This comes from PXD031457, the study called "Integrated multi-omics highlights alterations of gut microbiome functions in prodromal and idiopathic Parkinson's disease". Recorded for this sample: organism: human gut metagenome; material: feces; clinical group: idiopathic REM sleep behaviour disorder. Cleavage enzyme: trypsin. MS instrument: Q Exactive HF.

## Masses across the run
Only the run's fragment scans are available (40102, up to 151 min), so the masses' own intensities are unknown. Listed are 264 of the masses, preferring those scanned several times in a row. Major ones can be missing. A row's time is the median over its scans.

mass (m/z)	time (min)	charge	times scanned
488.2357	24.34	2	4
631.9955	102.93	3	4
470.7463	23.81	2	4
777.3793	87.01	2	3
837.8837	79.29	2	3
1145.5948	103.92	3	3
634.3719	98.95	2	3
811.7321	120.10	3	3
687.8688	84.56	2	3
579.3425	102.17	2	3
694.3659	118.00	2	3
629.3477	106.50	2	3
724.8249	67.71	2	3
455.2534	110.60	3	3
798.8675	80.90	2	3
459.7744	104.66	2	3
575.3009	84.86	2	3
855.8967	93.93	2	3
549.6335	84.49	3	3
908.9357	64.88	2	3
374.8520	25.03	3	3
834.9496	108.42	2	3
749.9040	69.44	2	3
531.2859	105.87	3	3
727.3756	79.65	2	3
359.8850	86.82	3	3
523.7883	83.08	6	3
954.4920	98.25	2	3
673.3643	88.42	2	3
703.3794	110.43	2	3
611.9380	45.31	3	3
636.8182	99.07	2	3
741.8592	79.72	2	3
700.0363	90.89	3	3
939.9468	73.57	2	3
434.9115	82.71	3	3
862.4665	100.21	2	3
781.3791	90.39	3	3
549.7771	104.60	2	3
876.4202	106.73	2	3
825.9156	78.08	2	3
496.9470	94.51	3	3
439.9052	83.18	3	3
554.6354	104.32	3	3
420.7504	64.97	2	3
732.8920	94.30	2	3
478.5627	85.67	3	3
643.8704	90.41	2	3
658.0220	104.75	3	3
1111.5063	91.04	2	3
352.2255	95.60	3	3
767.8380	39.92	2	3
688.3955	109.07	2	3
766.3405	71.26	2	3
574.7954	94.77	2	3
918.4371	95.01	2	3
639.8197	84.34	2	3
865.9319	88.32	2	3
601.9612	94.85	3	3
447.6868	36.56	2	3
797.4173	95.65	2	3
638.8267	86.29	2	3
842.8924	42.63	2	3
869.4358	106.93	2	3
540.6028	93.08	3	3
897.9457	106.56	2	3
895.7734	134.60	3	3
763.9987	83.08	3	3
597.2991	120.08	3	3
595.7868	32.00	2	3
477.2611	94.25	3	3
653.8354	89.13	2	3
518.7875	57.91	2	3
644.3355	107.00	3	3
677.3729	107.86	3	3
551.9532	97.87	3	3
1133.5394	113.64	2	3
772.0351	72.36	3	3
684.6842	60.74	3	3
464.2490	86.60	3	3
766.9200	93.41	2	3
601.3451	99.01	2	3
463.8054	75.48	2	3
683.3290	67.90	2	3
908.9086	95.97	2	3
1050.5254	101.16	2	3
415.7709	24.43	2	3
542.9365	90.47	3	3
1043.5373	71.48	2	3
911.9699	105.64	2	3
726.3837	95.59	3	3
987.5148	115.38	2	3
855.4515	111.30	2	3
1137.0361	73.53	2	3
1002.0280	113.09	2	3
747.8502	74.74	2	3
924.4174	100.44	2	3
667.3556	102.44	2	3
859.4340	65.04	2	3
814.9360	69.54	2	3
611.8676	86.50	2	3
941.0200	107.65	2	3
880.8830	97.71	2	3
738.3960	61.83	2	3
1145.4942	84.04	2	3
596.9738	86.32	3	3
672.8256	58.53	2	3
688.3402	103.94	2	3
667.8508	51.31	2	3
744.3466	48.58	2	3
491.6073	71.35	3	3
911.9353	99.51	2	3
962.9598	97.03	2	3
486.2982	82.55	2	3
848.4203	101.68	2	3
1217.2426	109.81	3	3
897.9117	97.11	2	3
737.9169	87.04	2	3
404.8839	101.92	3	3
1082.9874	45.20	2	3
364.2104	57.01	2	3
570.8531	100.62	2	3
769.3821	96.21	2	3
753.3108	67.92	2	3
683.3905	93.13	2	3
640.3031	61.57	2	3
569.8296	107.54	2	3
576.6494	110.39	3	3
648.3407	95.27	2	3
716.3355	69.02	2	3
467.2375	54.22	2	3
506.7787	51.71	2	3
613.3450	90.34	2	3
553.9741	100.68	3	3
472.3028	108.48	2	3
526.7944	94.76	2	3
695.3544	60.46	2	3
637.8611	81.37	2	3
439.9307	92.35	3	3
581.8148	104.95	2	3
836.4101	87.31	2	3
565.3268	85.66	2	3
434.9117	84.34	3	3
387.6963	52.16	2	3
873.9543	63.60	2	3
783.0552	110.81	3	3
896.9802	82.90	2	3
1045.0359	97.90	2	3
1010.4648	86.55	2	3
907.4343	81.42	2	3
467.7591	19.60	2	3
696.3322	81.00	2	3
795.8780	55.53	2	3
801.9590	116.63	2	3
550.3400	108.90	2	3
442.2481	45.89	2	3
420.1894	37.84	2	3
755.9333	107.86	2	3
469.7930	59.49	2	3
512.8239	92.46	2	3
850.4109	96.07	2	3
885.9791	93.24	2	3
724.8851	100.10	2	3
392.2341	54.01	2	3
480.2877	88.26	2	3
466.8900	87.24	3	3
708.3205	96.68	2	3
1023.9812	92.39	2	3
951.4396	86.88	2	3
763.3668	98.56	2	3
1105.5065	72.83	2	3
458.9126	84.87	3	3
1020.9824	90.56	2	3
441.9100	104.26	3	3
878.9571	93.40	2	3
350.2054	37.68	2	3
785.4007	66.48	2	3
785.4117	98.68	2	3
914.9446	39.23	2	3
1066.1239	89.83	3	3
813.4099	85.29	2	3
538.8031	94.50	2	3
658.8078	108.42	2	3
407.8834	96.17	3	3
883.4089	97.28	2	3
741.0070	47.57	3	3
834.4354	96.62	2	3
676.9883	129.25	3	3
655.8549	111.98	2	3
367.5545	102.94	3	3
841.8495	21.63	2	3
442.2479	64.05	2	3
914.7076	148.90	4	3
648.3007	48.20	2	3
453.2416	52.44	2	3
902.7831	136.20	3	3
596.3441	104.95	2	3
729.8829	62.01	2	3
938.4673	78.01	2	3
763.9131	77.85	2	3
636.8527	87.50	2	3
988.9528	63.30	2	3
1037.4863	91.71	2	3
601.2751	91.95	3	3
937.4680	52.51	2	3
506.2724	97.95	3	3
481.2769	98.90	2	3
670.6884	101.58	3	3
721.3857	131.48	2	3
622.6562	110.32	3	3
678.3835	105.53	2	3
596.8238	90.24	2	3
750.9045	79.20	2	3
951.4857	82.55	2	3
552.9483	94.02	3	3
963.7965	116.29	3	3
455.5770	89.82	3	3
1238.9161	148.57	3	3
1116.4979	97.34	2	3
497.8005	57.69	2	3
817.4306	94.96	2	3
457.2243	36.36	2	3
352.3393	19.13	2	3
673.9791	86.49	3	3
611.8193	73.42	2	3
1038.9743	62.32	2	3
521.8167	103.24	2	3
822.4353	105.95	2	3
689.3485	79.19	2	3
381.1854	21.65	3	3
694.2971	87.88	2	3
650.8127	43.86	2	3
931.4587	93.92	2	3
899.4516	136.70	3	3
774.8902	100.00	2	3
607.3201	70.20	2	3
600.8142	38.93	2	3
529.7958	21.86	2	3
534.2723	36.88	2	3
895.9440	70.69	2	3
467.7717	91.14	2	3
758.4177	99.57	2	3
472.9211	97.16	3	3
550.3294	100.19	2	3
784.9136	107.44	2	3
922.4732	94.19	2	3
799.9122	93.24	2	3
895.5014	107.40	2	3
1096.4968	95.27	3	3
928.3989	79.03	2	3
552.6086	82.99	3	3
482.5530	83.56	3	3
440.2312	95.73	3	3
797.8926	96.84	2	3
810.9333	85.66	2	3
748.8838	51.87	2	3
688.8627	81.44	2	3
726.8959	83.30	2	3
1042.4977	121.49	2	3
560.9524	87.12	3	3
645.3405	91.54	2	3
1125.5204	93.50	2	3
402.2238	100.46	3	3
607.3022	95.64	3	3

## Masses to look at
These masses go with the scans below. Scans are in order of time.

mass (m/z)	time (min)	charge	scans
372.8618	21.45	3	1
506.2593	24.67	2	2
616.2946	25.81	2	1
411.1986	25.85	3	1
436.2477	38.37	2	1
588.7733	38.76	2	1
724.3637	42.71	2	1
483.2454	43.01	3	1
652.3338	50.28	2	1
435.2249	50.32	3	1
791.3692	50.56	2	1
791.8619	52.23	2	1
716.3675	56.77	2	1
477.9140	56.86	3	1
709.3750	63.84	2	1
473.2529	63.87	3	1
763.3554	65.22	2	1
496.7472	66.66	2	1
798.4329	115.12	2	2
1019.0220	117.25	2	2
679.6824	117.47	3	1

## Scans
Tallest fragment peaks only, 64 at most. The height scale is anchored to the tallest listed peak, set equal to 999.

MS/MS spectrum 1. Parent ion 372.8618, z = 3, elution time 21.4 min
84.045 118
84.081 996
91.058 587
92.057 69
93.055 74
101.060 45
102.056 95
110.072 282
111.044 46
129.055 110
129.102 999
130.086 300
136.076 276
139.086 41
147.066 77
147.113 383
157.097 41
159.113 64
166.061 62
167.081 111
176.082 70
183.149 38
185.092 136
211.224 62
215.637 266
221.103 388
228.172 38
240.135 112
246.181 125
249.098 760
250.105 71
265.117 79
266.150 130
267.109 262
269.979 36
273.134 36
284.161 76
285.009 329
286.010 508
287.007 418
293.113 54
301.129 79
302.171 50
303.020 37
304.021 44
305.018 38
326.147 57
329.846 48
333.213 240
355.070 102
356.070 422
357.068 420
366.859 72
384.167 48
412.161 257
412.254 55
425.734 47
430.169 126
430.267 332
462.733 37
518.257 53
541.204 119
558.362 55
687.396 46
Identified fragments: 84.045 = immonium E-H2O, 84.081 = immonium K-NH3, 102.056 = a1, 110.072 = immonium H, 129.102 = y1-H2O, 130.086 = y1-NH3, 136.076 = immonium Y, 147.113 = y1, 215.637 = y4^2+, 228.172 = y2-H2O, 246.181 = y2, 249.098 = b2-H2O, 267.109 = b2, 284.161 = y7^3+, 329.846 = y8^3+, 333.213 = y3, 366.859 = parent-H2O^3+, 412.161 = b3-H2O, 412.254 = y4-H2O, 425.734 = y7^2+, 430.169 = b3, 430.267 = y4, 518.257 = int(YEKP), 541.204 = b4-H2O, 558.362 = y5
Leading candidate: EHYEKPSVK (prob. 0.99)

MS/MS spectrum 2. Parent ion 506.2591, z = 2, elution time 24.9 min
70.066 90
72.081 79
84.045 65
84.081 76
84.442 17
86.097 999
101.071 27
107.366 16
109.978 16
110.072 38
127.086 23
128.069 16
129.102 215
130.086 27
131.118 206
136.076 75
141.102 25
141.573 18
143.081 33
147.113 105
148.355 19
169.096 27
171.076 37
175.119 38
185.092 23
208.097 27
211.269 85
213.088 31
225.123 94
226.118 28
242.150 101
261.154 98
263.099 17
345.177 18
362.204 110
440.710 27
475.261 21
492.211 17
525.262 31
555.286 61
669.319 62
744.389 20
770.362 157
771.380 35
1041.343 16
Identified fragments: 84.045 = immonium Q-NH3, 84.081 = immonium K-NH3, 86.097 = immonium L/I, 101.071 = immonium Q, 129.102 = y1-H2O, 130.086 = y1-NH3, 136.076 = immonium Y, 147.113 = y1, 225.123 = b2-NH3, 242.150 = b2, 261.154 = y2, 345.177 = y3-NH3, 362.204 = y3, 440.710 = y8-H2O^2+, 525.262 = y4, 669.319 = y6, 770.362 = y7
Leading candidate: IQTGSYTNK (prob. 0.99)

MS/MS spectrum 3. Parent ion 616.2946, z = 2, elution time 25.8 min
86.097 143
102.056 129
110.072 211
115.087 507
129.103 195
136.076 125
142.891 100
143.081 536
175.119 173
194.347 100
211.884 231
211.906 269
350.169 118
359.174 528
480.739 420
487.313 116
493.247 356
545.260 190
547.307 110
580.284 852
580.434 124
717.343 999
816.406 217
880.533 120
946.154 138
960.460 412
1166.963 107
Identified fragments: 102.056 = immonium E, 110.072 = immonium H, 115.087 = a2, 143.081 = b2, 175.119 = y1, 350.169 = y6-H2O^2+, 359.174 = y6^2+, 480.739 = y9^2+, 493.247 = y4, 545.260 = y10^2+, 580.284 = y5, 717.343 = y6, 816.406 = y7, 960.460 = y9
Leading candidate: AAEGSVHSGNFR (prob. 0.99)

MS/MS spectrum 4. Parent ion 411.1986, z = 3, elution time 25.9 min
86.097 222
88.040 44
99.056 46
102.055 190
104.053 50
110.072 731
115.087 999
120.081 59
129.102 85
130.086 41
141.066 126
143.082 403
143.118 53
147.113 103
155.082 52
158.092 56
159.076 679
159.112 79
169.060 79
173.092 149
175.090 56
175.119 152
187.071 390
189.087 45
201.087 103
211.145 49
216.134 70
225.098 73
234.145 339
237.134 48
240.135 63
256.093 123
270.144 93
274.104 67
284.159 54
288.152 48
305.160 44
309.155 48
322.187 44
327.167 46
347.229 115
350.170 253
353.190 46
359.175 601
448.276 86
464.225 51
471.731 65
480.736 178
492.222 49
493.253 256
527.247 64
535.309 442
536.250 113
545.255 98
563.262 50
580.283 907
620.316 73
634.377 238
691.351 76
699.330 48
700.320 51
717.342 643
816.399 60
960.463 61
The same neutral mass as scan 3, at another charge and at about the same time. The peaks in common include that scan's y1, y4, y5, y6, y6^2+, y9, y9^2+ and y10^2+.
Identified fragments: 102.055 = immonium E, 110.072 = immonium H, 115.087 = a2, 120.081 = immonium F, 143.082 = b2, 158.092 = y1-NH3, 159.076 = int(EG-CO), 169.060 = int(EG-H2O), 173.092 = int(AE-CO), 175.119 = y1, 187.071 = int(EG), 201.087 = int(AE), 225.098 = int(HS), 237.134 = int(VH), 256.093 = int(EGS-H2O), 274.104 = int(EGS), 305.160 = y2-NH3, 322.187 = y2, 350.170 = y6-H2O^2+, 359.175 = y6^2+, 471.731 = y9-H2O^2+, 480.736 = y9^2+, 493.253 = y4, 536.250 = y10-H2O^2+, 545.255 = y10^2+, 563.262 = y5-NH3, 580.283 = y5, 699.330 = y6-H2O, 700.320 = y6-NH3, 717.342 = y6, 960.463 = y9
Leading candidate: AAEGSVHSGNFR (prob. 0.99)

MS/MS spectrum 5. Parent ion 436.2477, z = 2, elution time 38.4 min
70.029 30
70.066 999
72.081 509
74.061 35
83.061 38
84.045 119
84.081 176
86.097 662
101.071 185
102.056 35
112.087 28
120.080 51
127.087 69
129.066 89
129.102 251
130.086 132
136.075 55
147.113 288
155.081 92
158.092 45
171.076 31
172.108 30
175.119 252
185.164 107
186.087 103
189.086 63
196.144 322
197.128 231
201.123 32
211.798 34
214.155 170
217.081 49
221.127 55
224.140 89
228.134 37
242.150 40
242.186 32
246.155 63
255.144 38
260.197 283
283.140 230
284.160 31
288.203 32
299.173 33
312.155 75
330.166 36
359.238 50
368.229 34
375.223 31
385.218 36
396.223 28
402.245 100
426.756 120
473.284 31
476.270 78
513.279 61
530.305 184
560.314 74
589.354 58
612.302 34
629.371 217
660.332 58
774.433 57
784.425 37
Identified fragments: nothing assigned
Leading candidate: no reliable match

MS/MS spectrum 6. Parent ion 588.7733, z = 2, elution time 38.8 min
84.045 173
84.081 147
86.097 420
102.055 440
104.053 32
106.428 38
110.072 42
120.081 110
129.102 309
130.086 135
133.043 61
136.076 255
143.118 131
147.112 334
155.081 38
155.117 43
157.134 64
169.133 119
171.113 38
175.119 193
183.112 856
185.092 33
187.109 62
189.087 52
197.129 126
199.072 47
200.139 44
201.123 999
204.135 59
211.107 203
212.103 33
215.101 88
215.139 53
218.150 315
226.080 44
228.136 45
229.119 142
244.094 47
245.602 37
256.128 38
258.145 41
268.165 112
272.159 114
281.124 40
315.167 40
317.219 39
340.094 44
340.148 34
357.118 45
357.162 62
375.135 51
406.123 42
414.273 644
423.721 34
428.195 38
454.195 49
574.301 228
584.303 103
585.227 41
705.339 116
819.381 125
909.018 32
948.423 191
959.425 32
Identified fragments: 84.045 = immonium E-H2O, 84.081 = immonium K-NH3, 102.055 = a1, 104.053 = immonium M, 129.102 = y1-H2O, 130.086 = y1-NH3, 133.043 = immonium C(cam), 143.118 = int(VA-CO), 147.112 = y1, 169.133 = int(PV-CO), 171.113 = int(VA), 197.129 = int(PV), 200.139 = y2-H2O, 201.123 = a2, 211.107 = b2-H2O, 218.150 = y2, 226.080 = int(EN-H2O), 229.119 = b2, 244.094 = int(EN), 268.165 = int(PVA), 317.219 = y3, 340.148 = b3-H2O, 375.135 = int(ENM), 406.123 = int(NMC[+57.0215]), 414.273 = y4, 428.195 = int(C[+57.0215]PVA), 454.195 = b4-H2O, 574.301 = y5, 585.227 = b5-H2O, 705.339 = y6, 819.381 = y7, 948.423 = y8
Leading candidate: EVENMC[+57.0215]PVAK (prob. 0.99)

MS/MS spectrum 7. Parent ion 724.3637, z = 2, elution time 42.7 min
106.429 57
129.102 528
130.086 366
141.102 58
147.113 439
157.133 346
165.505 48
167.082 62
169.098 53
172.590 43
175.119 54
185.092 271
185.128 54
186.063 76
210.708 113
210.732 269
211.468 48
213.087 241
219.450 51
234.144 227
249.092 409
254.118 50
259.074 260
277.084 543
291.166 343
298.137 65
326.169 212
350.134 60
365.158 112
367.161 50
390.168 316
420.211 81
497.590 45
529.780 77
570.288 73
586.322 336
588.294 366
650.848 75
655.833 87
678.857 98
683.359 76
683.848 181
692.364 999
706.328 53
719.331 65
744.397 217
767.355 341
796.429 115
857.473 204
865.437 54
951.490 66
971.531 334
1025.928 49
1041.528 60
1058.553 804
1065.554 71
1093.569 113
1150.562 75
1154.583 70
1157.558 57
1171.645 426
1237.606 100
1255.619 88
Identified fragments: 129.102 = y1-H2O, 130.086 = y1-NH3, 141.102 = int(PA-CO), 147.113 = y1, 169.098 = int(PA), 213.087 = b2-CH4SO, 234.144 = y2, 249.092 = a2, 259.074 = b2-H2O, 277.084 = b2, 291.166 = y3, 298.137 = int(PAE), 326.169 = b3-CH4SO, 390.168 = b3, 420.211 = y4, 529.780 = y10^2+, 570.288 = y6-H2O, 586.322 = y11^2+, 588.294 = y6, 650.848 = y12^2+, 692.364 = parent-CH4SO^2+, 744.397 = y7, 796.429 = b7-CH4SO, 857.473 = y8, 971.531 = y9, 1041.528 = y10-NH3, 1058.553 = y10, 1157.558 = b10, 1171.645 = y11, 1237.606 = b12-CH4SO
Leading candidate: M[+15.9949]ELSNLRPAEGSK (prob. 0.99)

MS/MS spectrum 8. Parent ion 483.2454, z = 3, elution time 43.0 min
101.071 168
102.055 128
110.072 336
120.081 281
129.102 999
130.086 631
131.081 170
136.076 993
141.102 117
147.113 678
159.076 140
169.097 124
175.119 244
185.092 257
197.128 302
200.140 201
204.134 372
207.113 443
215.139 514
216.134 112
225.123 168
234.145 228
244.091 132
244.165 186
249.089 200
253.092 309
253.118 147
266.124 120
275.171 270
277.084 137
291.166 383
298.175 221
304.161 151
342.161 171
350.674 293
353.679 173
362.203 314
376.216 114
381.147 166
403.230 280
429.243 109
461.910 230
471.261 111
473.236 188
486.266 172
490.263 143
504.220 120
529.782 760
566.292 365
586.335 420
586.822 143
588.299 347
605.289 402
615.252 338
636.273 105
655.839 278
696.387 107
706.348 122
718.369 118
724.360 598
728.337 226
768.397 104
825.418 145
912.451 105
The same neutral mass as scan 7, in a different charge state and at about the same time. Recurring here: scan 7's b2, y1, y2, y3, y6 and y10^2+.
Identified fragments: 102.055 = immonium E, 129.102 = y1-H2O, 130.086 = y1-NH3, 147.113 = y1, 216.134 = y2-H2O, 234.145 = y2, 249.089 = a2, 277.084 = b2, 291.166 = y3, 429.243 = y8^2+, 461.910 = parent-CH4SO^3+, 473.236 = y5-H2O, 486.266 = y9^2+, 529.782 = y10^2+, 588.299 = y6, 724.360 = parent^2+
Leading candidate: M[+15.9949]ELSNLRPAEGSK (prob. 0.98)

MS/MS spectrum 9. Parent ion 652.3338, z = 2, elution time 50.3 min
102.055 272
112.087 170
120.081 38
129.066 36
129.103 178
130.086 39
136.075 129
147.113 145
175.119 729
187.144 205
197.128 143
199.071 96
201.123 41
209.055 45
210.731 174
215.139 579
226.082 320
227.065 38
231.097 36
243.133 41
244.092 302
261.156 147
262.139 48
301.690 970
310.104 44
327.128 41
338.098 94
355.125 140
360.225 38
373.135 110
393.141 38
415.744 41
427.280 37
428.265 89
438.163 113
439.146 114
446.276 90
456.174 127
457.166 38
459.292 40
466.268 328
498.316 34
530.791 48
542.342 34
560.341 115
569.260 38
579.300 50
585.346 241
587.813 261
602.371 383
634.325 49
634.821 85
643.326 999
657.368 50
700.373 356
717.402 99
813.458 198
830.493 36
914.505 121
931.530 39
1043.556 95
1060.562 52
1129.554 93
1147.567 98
Identified fragments: 102.055 = a1, 112.087 = immonium R-NH3, 175.119 = y1, 187.144 = int(TL-CO), 197.128 = int(TL-H2O), 215.139 = int(TL), 226.082 = b2-H2O, 227.065 = b2-NH3, 231.097 = int(ET), 244.092 = b2, 301.690 = y5^2+, 355.125 = b3-H2O, 373.135 = b3, 415.744 = y7^2+, 427.280 = y3-NH3, 456.174 = b4-H2O, 466.268 = y8^2+, 498.316 = y4-NH3, 530.791 = y9^2+, 569.260 = b5-H2O, 579.300 = y10-NH3^2+, 585.346 = y5-NH3, 587.813 = y10^2+, 602.371 = y5, 643.326 = parent-H2O^2+, 700.373 = y6-NH3, 717.402 = y6, 813.458 = y7-NH3, 914.505 = y8-NH3, 931.530 = y8, 1043.556 = y9-NH3, 1060.562 = y9, 1129.554 = b10
Leading candidate: ENETLDSALRR (prob. 0.99)

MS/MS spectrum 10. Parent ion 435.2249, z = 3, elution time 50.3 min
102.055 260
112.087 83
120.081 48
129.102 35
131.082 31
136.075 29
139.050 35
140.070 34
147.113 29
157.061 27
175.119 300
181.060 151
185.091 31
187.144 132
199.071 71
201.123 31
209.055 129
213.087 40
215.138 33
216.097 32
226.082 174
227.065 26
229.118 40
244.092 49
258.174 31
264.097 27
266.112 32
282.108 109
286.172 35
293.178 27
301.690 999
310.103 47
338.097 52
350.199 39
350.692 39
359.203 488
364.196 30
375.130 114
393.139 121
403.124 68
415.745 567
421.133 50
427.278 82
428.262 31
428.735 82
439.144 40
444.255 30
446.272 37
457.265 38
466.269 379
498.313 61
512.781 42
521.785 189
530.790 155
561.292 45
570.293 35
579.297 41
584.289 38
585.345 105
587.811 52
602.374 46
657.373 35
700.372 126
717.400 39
Same neutral mass as scan 9, in a different charge state and at about the same time. The peaks in common include that scan's y1, y5, y5^2+, y6, y7^2+, y8^2+, y9^2+ and y10^2+.
Identified fragments: 102.055 = a1, 112.087 = immonium R-NH3, 175.119 = y1, 187.144 = int(TL-CO), 201.123 = int(LD-CO), 215.138 = int(TL), 216.097 = a2, 226.082 = b2-H2O, 227.065 = b2-NH3, 229.118 = int(LD), 244.092 = b2, 258.174 = y4^2+, 293.178 = y5-NH3^2+, 301.690 = y5^2+, 350.199 = y6-H2O^2+, 350.692 = y6-NH3^2+, 359.203 = y6^2+, 415.745 = y7^2+, 427.278 = y3-NH3, 428.262 = int(SALR), 457.265 = y8-H2O^2+, 466.269 = y8^2+, 498.313 = y4-NH3, 521.785 = y9-H2O^2+, 530.790 = y9^2+, 579.297 = y10-NH3^2+, 585.345 = y5-NH3, 587.811 = y10^2+, 602.374 = y5, 700.372 = y6-NH3, 717.400 = y6
Leading candidate: ENETLDSALRR (prob. 0.99)

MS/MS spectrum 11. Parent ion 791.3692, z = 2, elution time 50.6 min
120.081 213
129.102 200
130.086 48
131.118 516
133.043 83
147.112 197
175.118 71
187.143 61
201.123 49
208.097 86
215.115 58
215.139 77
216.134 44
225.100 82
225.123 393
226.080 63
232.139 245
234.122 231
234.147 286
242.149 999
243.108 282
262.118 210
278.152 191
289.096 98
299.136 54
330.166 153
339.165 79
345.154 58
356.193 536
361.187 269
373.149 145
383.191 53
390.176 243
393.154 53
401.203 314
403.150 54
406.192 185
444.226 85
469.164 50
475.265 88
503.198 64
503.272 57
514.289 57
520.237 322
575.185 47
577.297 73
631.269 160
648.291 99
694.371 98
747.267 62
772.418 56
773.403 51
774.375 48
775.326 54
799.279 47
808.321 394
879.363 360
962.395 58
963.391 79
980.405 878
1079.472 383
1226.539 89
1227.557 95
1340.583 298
Identified fragments: 120.081 = immonium F, 129.102 = y1-H2O, 130.086 = y1-NH3, 133.043 = immonium C(cam), 147.112 = y1, 201.123 = int(VT), 215.115 = int(QN-CO), 216.134 = y2-H2O, 225.123 = b2-NH3, 234.122 = int(NF-CO), 234.147 = y2, 242.149 = b2, 243.108 = int(QN), 262.118 = int(NF), 289.096 = int(C[+57.0215]Q), 339.165 = b3-NH3, 356.193 = b3, 361.187 = int(NFV), 390.176 = int(QNF), 406.192 = y4, 520.237 = y5, 631.269 = y6-NH3, 648.291 = y6, 808.321 = y7, 879.363 = y8, 962.395 = y9-H2O, 963.391 = y9-NH3, 980.405 = y9, 1079.472 = y10, 1226.539 = y11, 1340.583 = y12
Leading candidate: IQNFVTAC[+57.0215]QNGDSK (prob. 0.99)

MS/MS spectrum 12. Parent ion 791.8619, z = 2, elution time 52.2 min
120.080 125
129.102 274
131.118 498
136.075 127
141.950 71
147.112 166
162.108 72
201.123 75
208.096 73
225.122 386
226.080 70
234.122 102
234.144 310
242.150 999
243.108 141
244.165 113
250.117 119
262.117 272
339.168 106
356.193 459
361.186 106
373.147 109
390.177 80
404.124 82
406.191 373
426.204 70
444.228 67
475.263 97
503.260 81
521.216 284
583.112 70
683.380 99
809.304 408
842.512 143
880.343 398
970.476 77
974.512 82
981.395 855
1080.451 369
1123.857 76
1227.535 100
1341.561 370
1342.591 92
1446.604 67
Against scan 11, the neutral mass is about 0.99 Da heavier. The peaks in common include scan 11's b2, b3, y1, y2 and y4. Shifted by that mass: that scan's y5 to 521.216, y7 to 809.304, y8 to 880.343, y9 to 981.395, y10 to 1080.451.
Identified fragments: 120.080 = immonium F, 129.102 = y1-H2O, 147.112 = y1, 201.123 = int(VT), 225.122 = b2-NH3, 234.122 = int(NF-CO), 234.144 = y2, 242.150 = b2, 243.108 = int(QN), 262.117 = int(NF), 339.168 = b3-NH3, 356.193 = b3, 361.186 = int(NFV), 390.177 = int(QNF), 404.124 = int(C[+57.0215]QN[+0.9840]), 406.191 = y4, 475.263 = a4, 503.260 = b4, 521.216 = y5, 809.304 = y7, 880.343 = y8, 981.395 = y9, 1080.451 = y10, 1227.535 = y11, 1341.561 = y12
Leading candidate: IQNFVTAC[+57.0215]QN[+0.9840]GDSK (prob. 0.99)

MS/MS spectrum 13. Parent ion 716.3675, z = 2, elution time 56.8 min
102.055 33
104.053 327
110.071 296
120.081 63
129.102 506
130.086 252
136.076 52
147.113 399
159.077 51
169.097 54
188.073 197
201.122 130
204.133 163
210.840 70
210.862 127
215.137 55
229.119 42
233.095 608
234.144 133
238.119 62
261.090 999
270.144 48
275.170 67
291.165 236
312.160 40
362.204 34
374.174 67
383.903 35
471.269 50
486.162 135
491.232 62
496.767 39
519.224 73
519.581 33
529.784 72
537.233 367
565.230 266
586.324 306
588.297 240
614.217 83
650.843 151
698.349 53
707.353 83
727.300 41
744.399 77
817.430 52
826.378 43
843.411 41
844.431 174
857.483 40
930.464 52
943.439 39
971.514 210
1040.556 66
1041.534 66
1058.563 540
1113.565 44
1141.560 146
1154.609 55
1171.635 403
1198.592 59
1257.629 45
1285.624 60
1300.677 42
Against scan 7, the neutral mass is about 15.99 Da lighter. Shared peaks include scan 7's y7, y8, y9, y10, y10^2+, y11, y11^2+ and y12^2+. Moved by the same mass: that scan's b2 to 261.090, b3 to 374.174, b10 to 1141.560.
Identified fragments: 102.055 = immonium E, 104.053 = immonium M, 129.102 = y1-H2O, 130.086 = y1-NH3, 147.113 = y1, 169.097 = int(PA), 201.122 = int(LS), 233.095 = a2, 234.144 = y2, 261.090 = b2, 291.165 = y3, 374.174 = b3, 471.269 = int(SNLR), 529.784 = y10^2+, 586.324 = y11^2+, 588.297 = y6, 650.843 = y12^2+, 707.353 = parent-H2O^2+, 744.399 = y7, 844.431 = b7, 857.483 = y8, 971.514 = y9, 1040.556 = y10-H2O, 1041.534 = y10-NH3, 1058.563 = y10, 1113.565 = a10, 1141.560 = b10, 1154.609 = y11-NH3, 1171.635 = y11, 1198.592 = b11, 1257.629 = a12, 1285.624 = b12, 1300.677 = y12
Leading candidate: MELSNLRPAEGSK (prob. 0.99)

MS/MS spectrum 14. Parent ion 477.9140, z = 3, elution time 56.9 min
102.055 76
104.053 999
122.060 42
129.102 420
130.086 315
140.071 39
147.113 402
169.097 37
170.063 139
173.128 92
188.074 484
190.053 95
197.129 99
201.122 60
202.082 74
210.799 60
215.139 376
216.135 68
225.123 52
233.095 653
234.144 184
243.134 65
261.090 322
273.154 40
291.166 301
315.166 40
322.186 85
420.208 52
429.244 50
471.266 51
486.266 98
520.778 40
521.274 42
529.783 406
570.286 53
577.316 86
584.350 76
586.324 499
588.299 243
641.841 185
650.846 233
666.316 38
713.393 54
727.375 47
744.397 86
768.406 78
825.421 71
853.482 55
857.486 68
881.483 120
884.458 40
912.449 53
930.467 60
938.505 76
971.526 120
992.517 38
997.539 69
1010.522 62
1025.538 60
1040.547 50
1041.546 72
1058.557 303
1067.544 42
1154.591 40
Same neutral mass as scan 13, at another charge and at about the same time. Shared peaks include that scan's y6, y7, y8, y9, y10, y10^2+, y11^2+ and y12^2+.
Identified fragments: 102.055 = immonium E, 104.053 = immonium M, 129.102 = y1-H2O, 130.086 = y1-NH3, 147.113 = y1, 169.097 = int(PA), 173.128 = int(LS-CO), 201.122 = int(LS), 202.082 = int(SN), 215.139 = int(EL-CO), 216.135 = y2-H2O, 225.123 = int(EL-H2O), 233.095 = a2, 234.144 = y2, 243.134 = int(EL), 261.090 = b2, 273.154 = y3-H2O, 291.166 = y3, 315.166 = int(LSN), 420.208 = y4, 429.244 = y8^2+, 471.266 = int(SNLR), 486.266 = y9^2+, 520.778 = y10-H2O^2+, 521.274 = y10-NH3^2+, 529.783 = y10^2+, 570.286 = y6-H2O, 577.316 = y11-H2O^2+, 586.324 = y11^2+, 588.299 = y6, 641.841 = y12-H2O^2+, 650.846 = y12^2+, 727.375 = y7-NH3, 744.397 = y7, 857.486 = y8, 971.526 = y9, 1040.547 = y10-H2O, 1058.557 = y10
Leading candidate: MELSNLRPAEGSK (prob. 0.99)

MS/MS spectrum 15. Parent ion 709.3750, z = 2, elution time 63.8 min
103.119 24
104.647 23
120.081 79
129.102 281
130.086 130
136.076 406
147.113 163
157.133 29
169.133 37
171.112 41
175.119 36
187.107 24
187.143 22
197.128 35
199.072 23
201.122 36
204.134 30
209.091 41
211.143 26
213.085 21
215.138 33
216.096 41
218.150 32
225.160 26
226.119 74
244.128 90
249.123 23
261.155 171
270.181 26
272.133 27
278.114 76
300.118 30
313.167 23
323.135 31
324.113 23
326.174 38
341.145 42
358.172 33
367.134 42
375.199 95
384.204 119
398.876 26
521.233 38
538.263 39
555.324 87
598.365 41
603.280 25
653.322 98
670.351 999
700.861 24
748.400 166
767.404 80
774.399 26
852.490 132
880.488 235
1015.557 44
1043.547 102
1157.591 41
Identified fragments: 129.102 = y1-H2O, 130.086 = y1-NH3, 136.076 = immonium Y, 147.113 = y1, 211.143 = int(PL), 213.085 = int(DP), 244.128 = y2-NH3, 261.155 = y2, 272.133 = b2, 278.114 = int(YN), 358.172 = y3-NH3, 375.199 = y3, 384.204 = b7^2+, 521.233 = y4-NH3, 538.263 = y4, 555.324 = b5, 653.322 = b6-NH3, 670.351 = b6, 700.861 = parent-NH3^2+, 748.400 = y6, 767.404 = b7, 852.490 = a8, 880.488 = b8, 1015.557 = a9, 1043.547 = b9, 1157.591 = b10
Leading candidate: RDVLADPLYNNK (prob. 0.99)

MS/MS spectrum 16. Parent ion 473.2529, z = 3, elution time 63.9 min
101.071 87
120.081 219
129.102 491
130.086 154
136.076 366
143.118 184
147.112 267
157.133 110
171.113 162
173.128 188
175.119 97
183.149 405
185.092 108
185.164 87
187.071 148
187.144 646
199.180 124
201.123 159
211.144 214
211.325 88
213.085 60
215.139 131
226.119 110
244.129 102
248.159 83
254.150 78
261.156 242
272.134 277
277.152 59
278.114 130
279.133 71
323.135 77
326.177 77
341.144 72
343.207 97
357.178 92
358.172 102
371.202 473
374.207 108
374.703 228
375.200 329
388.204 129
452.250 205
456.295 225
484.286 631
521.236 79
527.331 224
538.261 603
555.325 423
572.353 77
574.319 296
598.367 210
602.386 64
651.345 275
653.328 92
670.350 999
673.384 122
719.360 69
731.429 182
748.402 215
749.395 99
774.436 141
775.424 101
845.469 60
The same neutral mass as scan 15, at another charge and at about the same time. Shared peaks include that scan's b2, b5, b6, y1, y2, y3, y4 and y6.
Identified fragments: 129.102 = y1-H2O, 130.086 = y1-NH3, 136.076 = immonium Y, 147.112 = y1, 183.149 = int(PL-CO), 185.092 = int(DP-CO), 187.071 = int(AD), 211.144 = int(PL), 213.085 = int(DP), 244.129 = y2-NH3, 261.156 = y2, 272.134 = b2, 277.152 = int(LY), 278.114 = int(YN), 326.177 = y5^2+, 343.207 = a3, 358.172 = y3-NH3, 371.202 = b3, 374.207 = int(PLY), 374.703 = y6^2+, 375.200 = y3, 456.295 = a4, 484.286 = b4, 521.236 = y4-NH3, 527.331 = a5, 538.261 = y4, 555.325 = b5, 651.345 = y5, 653.328 = b6-NH3, 670.350 = b6, 748.402 = y6, 749.395 = b7-H2O
Leading candidate: RDVLADPLYNNK (prob. 0.99)

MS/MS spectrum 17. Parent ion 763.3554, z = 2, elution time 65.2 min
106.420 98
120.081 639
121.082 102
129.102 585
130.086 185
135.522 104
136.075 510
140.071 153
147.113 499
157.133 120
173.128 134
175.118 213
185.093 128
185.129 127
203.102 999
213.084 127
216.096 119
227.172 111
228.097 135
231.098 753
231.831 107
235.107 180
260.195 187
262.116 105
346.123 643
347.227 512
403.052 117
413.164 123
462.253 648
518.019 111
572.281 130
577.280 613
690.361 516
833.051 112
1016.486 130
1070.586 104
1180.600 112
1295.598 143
Identified fragments: 120.081 = immonium F, 129.102 = y1-H2O, 130.086 = y1-NH3, 147.113 = y1, 203.102 = a2, 213.084 = b2-H2O, 216.096 = int(NT), 231.098 = b2, 260.195 = y2, 262.116 = int(FN), 346.123 = b3, 347.227 = y3, 462.253 = y4, 577.280 = y5, 690.361 = y6, 1016.486 = y9-NH3, 1295.598 = y11
Leading candidate: TEDFNTQLN[+0.9840]DSLK (prob. 0.99)

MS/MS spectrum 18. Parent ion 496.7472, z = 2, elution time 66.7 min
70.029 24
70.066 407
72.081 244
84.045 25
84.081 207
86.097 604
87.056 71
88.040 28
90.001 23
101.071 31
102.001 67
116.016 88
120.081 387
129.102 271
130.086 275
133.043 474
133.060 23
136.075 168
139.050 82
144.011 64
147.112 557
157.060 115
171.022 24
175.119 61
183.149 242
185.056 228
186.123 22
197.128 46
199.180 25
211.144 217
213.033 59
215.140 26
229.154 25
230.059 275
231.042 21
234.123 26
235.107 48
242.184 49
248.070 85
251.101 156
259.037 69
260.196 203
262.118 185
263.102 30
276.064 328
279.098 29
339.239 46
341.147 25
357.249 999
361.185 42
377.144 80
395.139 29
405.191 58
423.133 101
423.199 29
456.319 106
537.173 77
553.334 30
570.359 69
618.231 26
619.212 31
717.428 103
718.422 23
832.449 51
Identified fragments: 70.066 = immonium P, 72.081 = immonium V, 84.081 = immonium K-NH3, 86.097 = immonium L/I, 87.056 = immonium N, 88.040 = immonium D, 120.081 = immonium F, 129.102 = y1-H2O, 130.086 = y1-NH3, 133.043 = a1, 147.112 = y1, 183.149 = int(PL-CO), 197.128 = int(VP), 211.144 = int(PL), 234.123 = int(FN-CO), 235.107 = int(DF-CO), 242.184 = y2-H2O, 248.070 = a2, 260.196 = y2, 262.118 = int(FN), 263.102 = int(DF), 276.064 = b2, 339.239 = y3-H2O, 357.249 = y3, 361.185 = int(FNV), 377.144 = int(DFN), 395.139 = a3, 423.133 = b3, 456.319 = y4, 537.173 = b4, 553.334 = y5-NH3, 570.359 = y5, 618.231 = b5-H2O, 619.212 = b5-NH3, 717.428 = y6, 832.449 = y7
Leading candidate: C[+57.0215]DFNVPLK (prob. 0.99)

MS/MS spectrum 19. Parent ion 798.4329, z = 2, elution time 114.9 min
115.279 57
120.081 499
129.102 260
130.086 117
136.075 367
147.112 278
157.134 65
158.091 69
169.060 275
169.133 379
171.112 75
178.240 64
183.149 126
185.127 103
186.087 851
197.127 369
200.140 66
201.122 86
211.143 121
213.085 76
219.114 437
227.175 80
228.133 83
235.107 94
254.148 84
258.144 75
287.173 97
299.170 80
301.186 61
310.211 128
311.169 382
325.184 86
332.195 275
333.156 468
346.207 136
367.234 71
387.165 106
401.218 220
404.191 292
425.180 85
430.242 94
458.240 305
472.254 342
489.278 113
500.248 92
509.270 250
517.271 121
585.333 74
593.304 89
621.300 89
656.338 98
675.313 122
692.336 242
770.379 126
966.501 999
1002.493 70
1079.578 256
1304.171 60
Identified fragments: 120.081 = immonium F, 129.102 = y1-H2O, 130.086 = y1-NH3, 136.075 = immonium Y, 147.112 = y1, 157.134 = int(AL-CO), 158.091 = a2, 169.060 = b2-NH3, 169.133 = int(PV-CO), 183.149 = int(IP-CO), 185.127 = int(AL), 186.087 = b2, 197.127 = int(PV), 211.143 = int(IP), 219.114 = int(FA), 227.175 = int(LI), 235.107 = int(YA), 258.144 = y2-NH3, 310.211 = int(IPV), 311.169 = int(PVN), 332.195 = int(FAL), 333.156 = b3, 346.207 = y3, 387.165 = b4-NH3, 404.191 = b4, 425.180 = int(NFY), 458.240 = int(PVNF), 489.278 = a5, 500.248 = b5-NH3, 509.270 = y4, 517.271 = b5, 621.300 = int(PVNFY), 656.338 = y5, 692.336 = int(PVNFYA), 770.379 = y6, 966.501 = y8, 1079.578 = y9
Leading candidate: GQFALIPVNFYAQK (prob. 0.99)

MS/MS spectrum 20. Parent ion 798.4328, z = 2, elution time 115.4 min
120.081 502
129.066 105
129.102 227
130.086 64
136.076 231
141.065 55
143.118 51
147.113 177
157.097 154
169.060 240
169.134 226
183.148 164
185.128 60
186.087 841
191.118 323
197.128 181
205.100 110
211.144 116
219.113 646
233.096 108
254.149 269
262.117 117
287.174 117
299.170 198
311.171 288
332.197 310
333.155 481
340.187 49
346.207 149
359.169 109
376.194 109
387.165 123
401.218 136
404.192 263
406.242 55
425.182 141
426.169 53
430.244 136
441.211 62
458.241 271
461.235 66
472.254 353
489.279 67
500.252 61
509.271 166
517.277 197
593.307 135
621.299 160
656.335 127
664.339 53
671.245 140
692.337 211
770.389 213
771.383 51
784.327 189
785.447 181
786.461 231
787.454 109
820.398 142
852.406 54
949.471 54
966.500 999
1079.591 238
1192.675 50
Same precursor as scan 19. Recurring here: that scan's b5, y1, y3, y4, y5, y6, y8 and y9.
Identified fragments: 120.081 = immonium F, 129.102 = y1-H2O, 130.086 = y1-NH3, 136.076 = immonium Y, 147.113 = y1, 169.060 = b2-NH3, 169.134 = int(PV-CO), 183.148 = int(IP-CO), 185.128 = int(AL), 186.087 = b2, 191.118 = int(FA-CO), 197.128 = int(PV), 211.144 = int(IP), 219.113 = int(FA), 262.117 = int(NF), 311.171 = int(PVN), 332.197 = int(FAL), 333.155 = b3, 346.207 = y3, 387.165 = b4-NH3, 404.192 = b4, 425.182 = int(NFY), 458.241 = int(PVNF), 489.279 = a5, 500.252 = b5-NH3, 509.271 = y4, 517.277 = b5, 621.299 = int(PVNFY), 656.335 = y5, 692.337 = int(PVNFYA), 770.389 = y6, 949.471 = y8-NH3, 966.500 = y8, 1079.591 = y9, 1192.675 = y10
Leading candidate: GQFALIPVNFYAQK (prob. 0.99)

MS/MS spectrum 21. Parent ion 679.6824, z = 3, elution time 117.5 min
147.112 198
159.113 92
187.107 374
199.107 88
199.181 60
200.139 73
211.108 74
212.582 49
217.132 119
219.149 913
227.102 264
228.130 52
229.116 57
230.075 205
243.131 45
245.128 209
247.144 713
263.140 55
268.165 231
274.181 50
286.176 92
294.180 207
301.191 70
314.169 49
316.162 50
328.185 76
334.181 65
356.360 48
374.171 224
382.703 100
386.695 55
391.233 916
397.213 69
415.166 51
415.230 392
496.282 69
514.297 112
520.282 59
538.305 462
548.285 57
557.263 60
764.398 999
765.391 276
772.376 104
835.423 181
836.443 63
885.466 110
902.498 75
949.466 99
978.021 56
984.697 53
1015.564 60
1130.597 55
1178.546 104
Identified fragments: 147.112 = y1, 159.113 = int(VS-CO), 187.107 = int(VS), 199.107 = int(PE-CO), 217.132 = int(FP-CO), 219.149 = a2, 227.102 = int(PE), 229.116 = int(LD), 230.075 = int(ND), 245.128 = int(FP), 247.144 = b2, 268.165 = int(VSV-H2O), 286.176 = int(VSV), 294.180 = y2, 328.185 = int(VLD), 334.181 = y5^2+, 374.171 = int(PEF), 382.703 = y6^2+, 391.233 = y3, 415.230 = b4-H2O, 514.297 = b5-H2O, 538.305 = y4, 764.398 = y6, 835.423 = y7, 949.466 = y8, 1178.546 = y10
Leading candidate: VFVSVLDVNDNAPEFPFK (prob. 0.99)

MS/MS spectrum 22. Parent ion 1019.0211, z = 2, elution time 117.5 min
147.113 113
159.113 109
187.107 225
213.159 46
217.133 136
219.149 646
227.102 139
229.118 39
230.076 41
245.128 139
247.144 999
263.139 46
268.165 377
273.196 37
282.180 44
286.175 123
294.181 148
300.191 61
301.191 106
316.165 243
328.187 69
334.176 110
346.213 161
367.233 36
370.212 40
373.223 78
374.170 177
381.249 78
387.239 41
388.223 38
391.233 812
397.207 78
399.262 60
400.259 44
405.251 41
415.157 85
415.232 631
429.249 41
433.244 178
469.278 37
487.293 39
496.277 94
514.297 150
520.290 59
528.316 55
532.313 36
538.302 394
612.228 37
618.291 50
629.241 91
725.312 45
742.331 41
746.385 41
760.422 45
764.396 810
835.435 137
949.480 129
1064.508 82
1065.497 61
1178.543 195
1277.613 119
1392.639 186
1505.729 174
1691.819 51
Same neutral mass as scan 21, in a different charge state and at about the same time. The peaks in common include scan 21's y1, y2, y3, y4, y6, y7, y8 and y10.
Identified fragments: 147.113 = y1, 159.113 = int(VS-CO), 187.107 = int(VS), 213.159 = int(VL), 217.133 = int(FP-CO), 219.149 = a2, 227.102 = int(PE), 229.118 = int(LD), 230.076 = int(ND), 245.128 = int(FP), 247.144 = b2, 268.165 = int(VSV-H2O), 282.180 = int(SVL-H2O), 286.175 = int(VSV), 294.181 = y2, 300.191 = int(SVL), 316.165 = int(FVS-H2O), 328.187 = int(VLD), 334.176 = int(FVS), 346.213 = b3, 373.223 = y3-H2O, 374.170 = int(PEF), 391.233 = y3, 399.262 = int(VSVL), 405.251 = a4, 415.157 = int(NDNA), 415.232 = b4-H2O, 433.244 = b4, 514.297 = b5-H2O, 520.290 = y4-H2O, 532.313 = b5, 538.302 = y4, 618.291 = int(PEFPF), 746.385 = y6-H2O, 760.422 = b7, 764.396 = y6, 835.435 = y7, 949.480 = y8, 1064.508 = y9, 1178.543 = y10, 1277.613 = y11, 1392.639 = y12, 1505.729 = y13, 1691.819 = y15
Leading candidate: VFVSVLDVNDNAPEFPFK (prob. 0.99)

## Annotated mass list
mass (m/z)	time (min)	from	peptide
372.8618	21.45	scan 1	EHYEKPSVK
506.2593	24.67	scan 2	IQTGSYTNK
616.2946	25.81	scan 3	AAEGSVHSGNFR
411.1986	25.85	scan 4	AAEGSVHSGNFR
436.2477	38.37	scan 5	unknown
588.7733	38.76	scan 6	EVENMC[+57.0215]PVAK
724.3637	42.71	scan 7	M[+15.9949]ELSNLRPAEGSK
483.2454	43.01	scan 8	M[+15.9949]ELSNLRPAEGSK
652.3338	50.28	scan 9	ENETLDSALRR
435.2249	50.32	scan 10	ENETLDSALRR
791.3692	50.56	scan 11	IQNFVTAC[+57.0215]QNGDSK
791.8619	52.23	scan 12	IQNFVTAC[+57.0215]QN[+0.9840]GDSK
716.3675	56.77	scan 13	MELSNLRPAEGSK
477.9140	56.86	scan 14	MELSNLRPAEGSK
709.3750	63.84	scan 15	RDVLADPLYNNK
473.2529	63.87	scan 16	RDVLADPLYNNK
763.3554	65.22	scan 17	TEDFNTQLN[+0.9840]DSLK
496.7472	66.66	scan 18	C[+57.0215]DFNVPLK
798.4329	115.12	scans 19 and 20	GQFALIPVNFYAQK
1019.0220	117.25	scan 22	VFVSVLDVNDNAPEFPFK
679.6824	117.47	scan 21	VFVSVLDVNDNAPEFPFK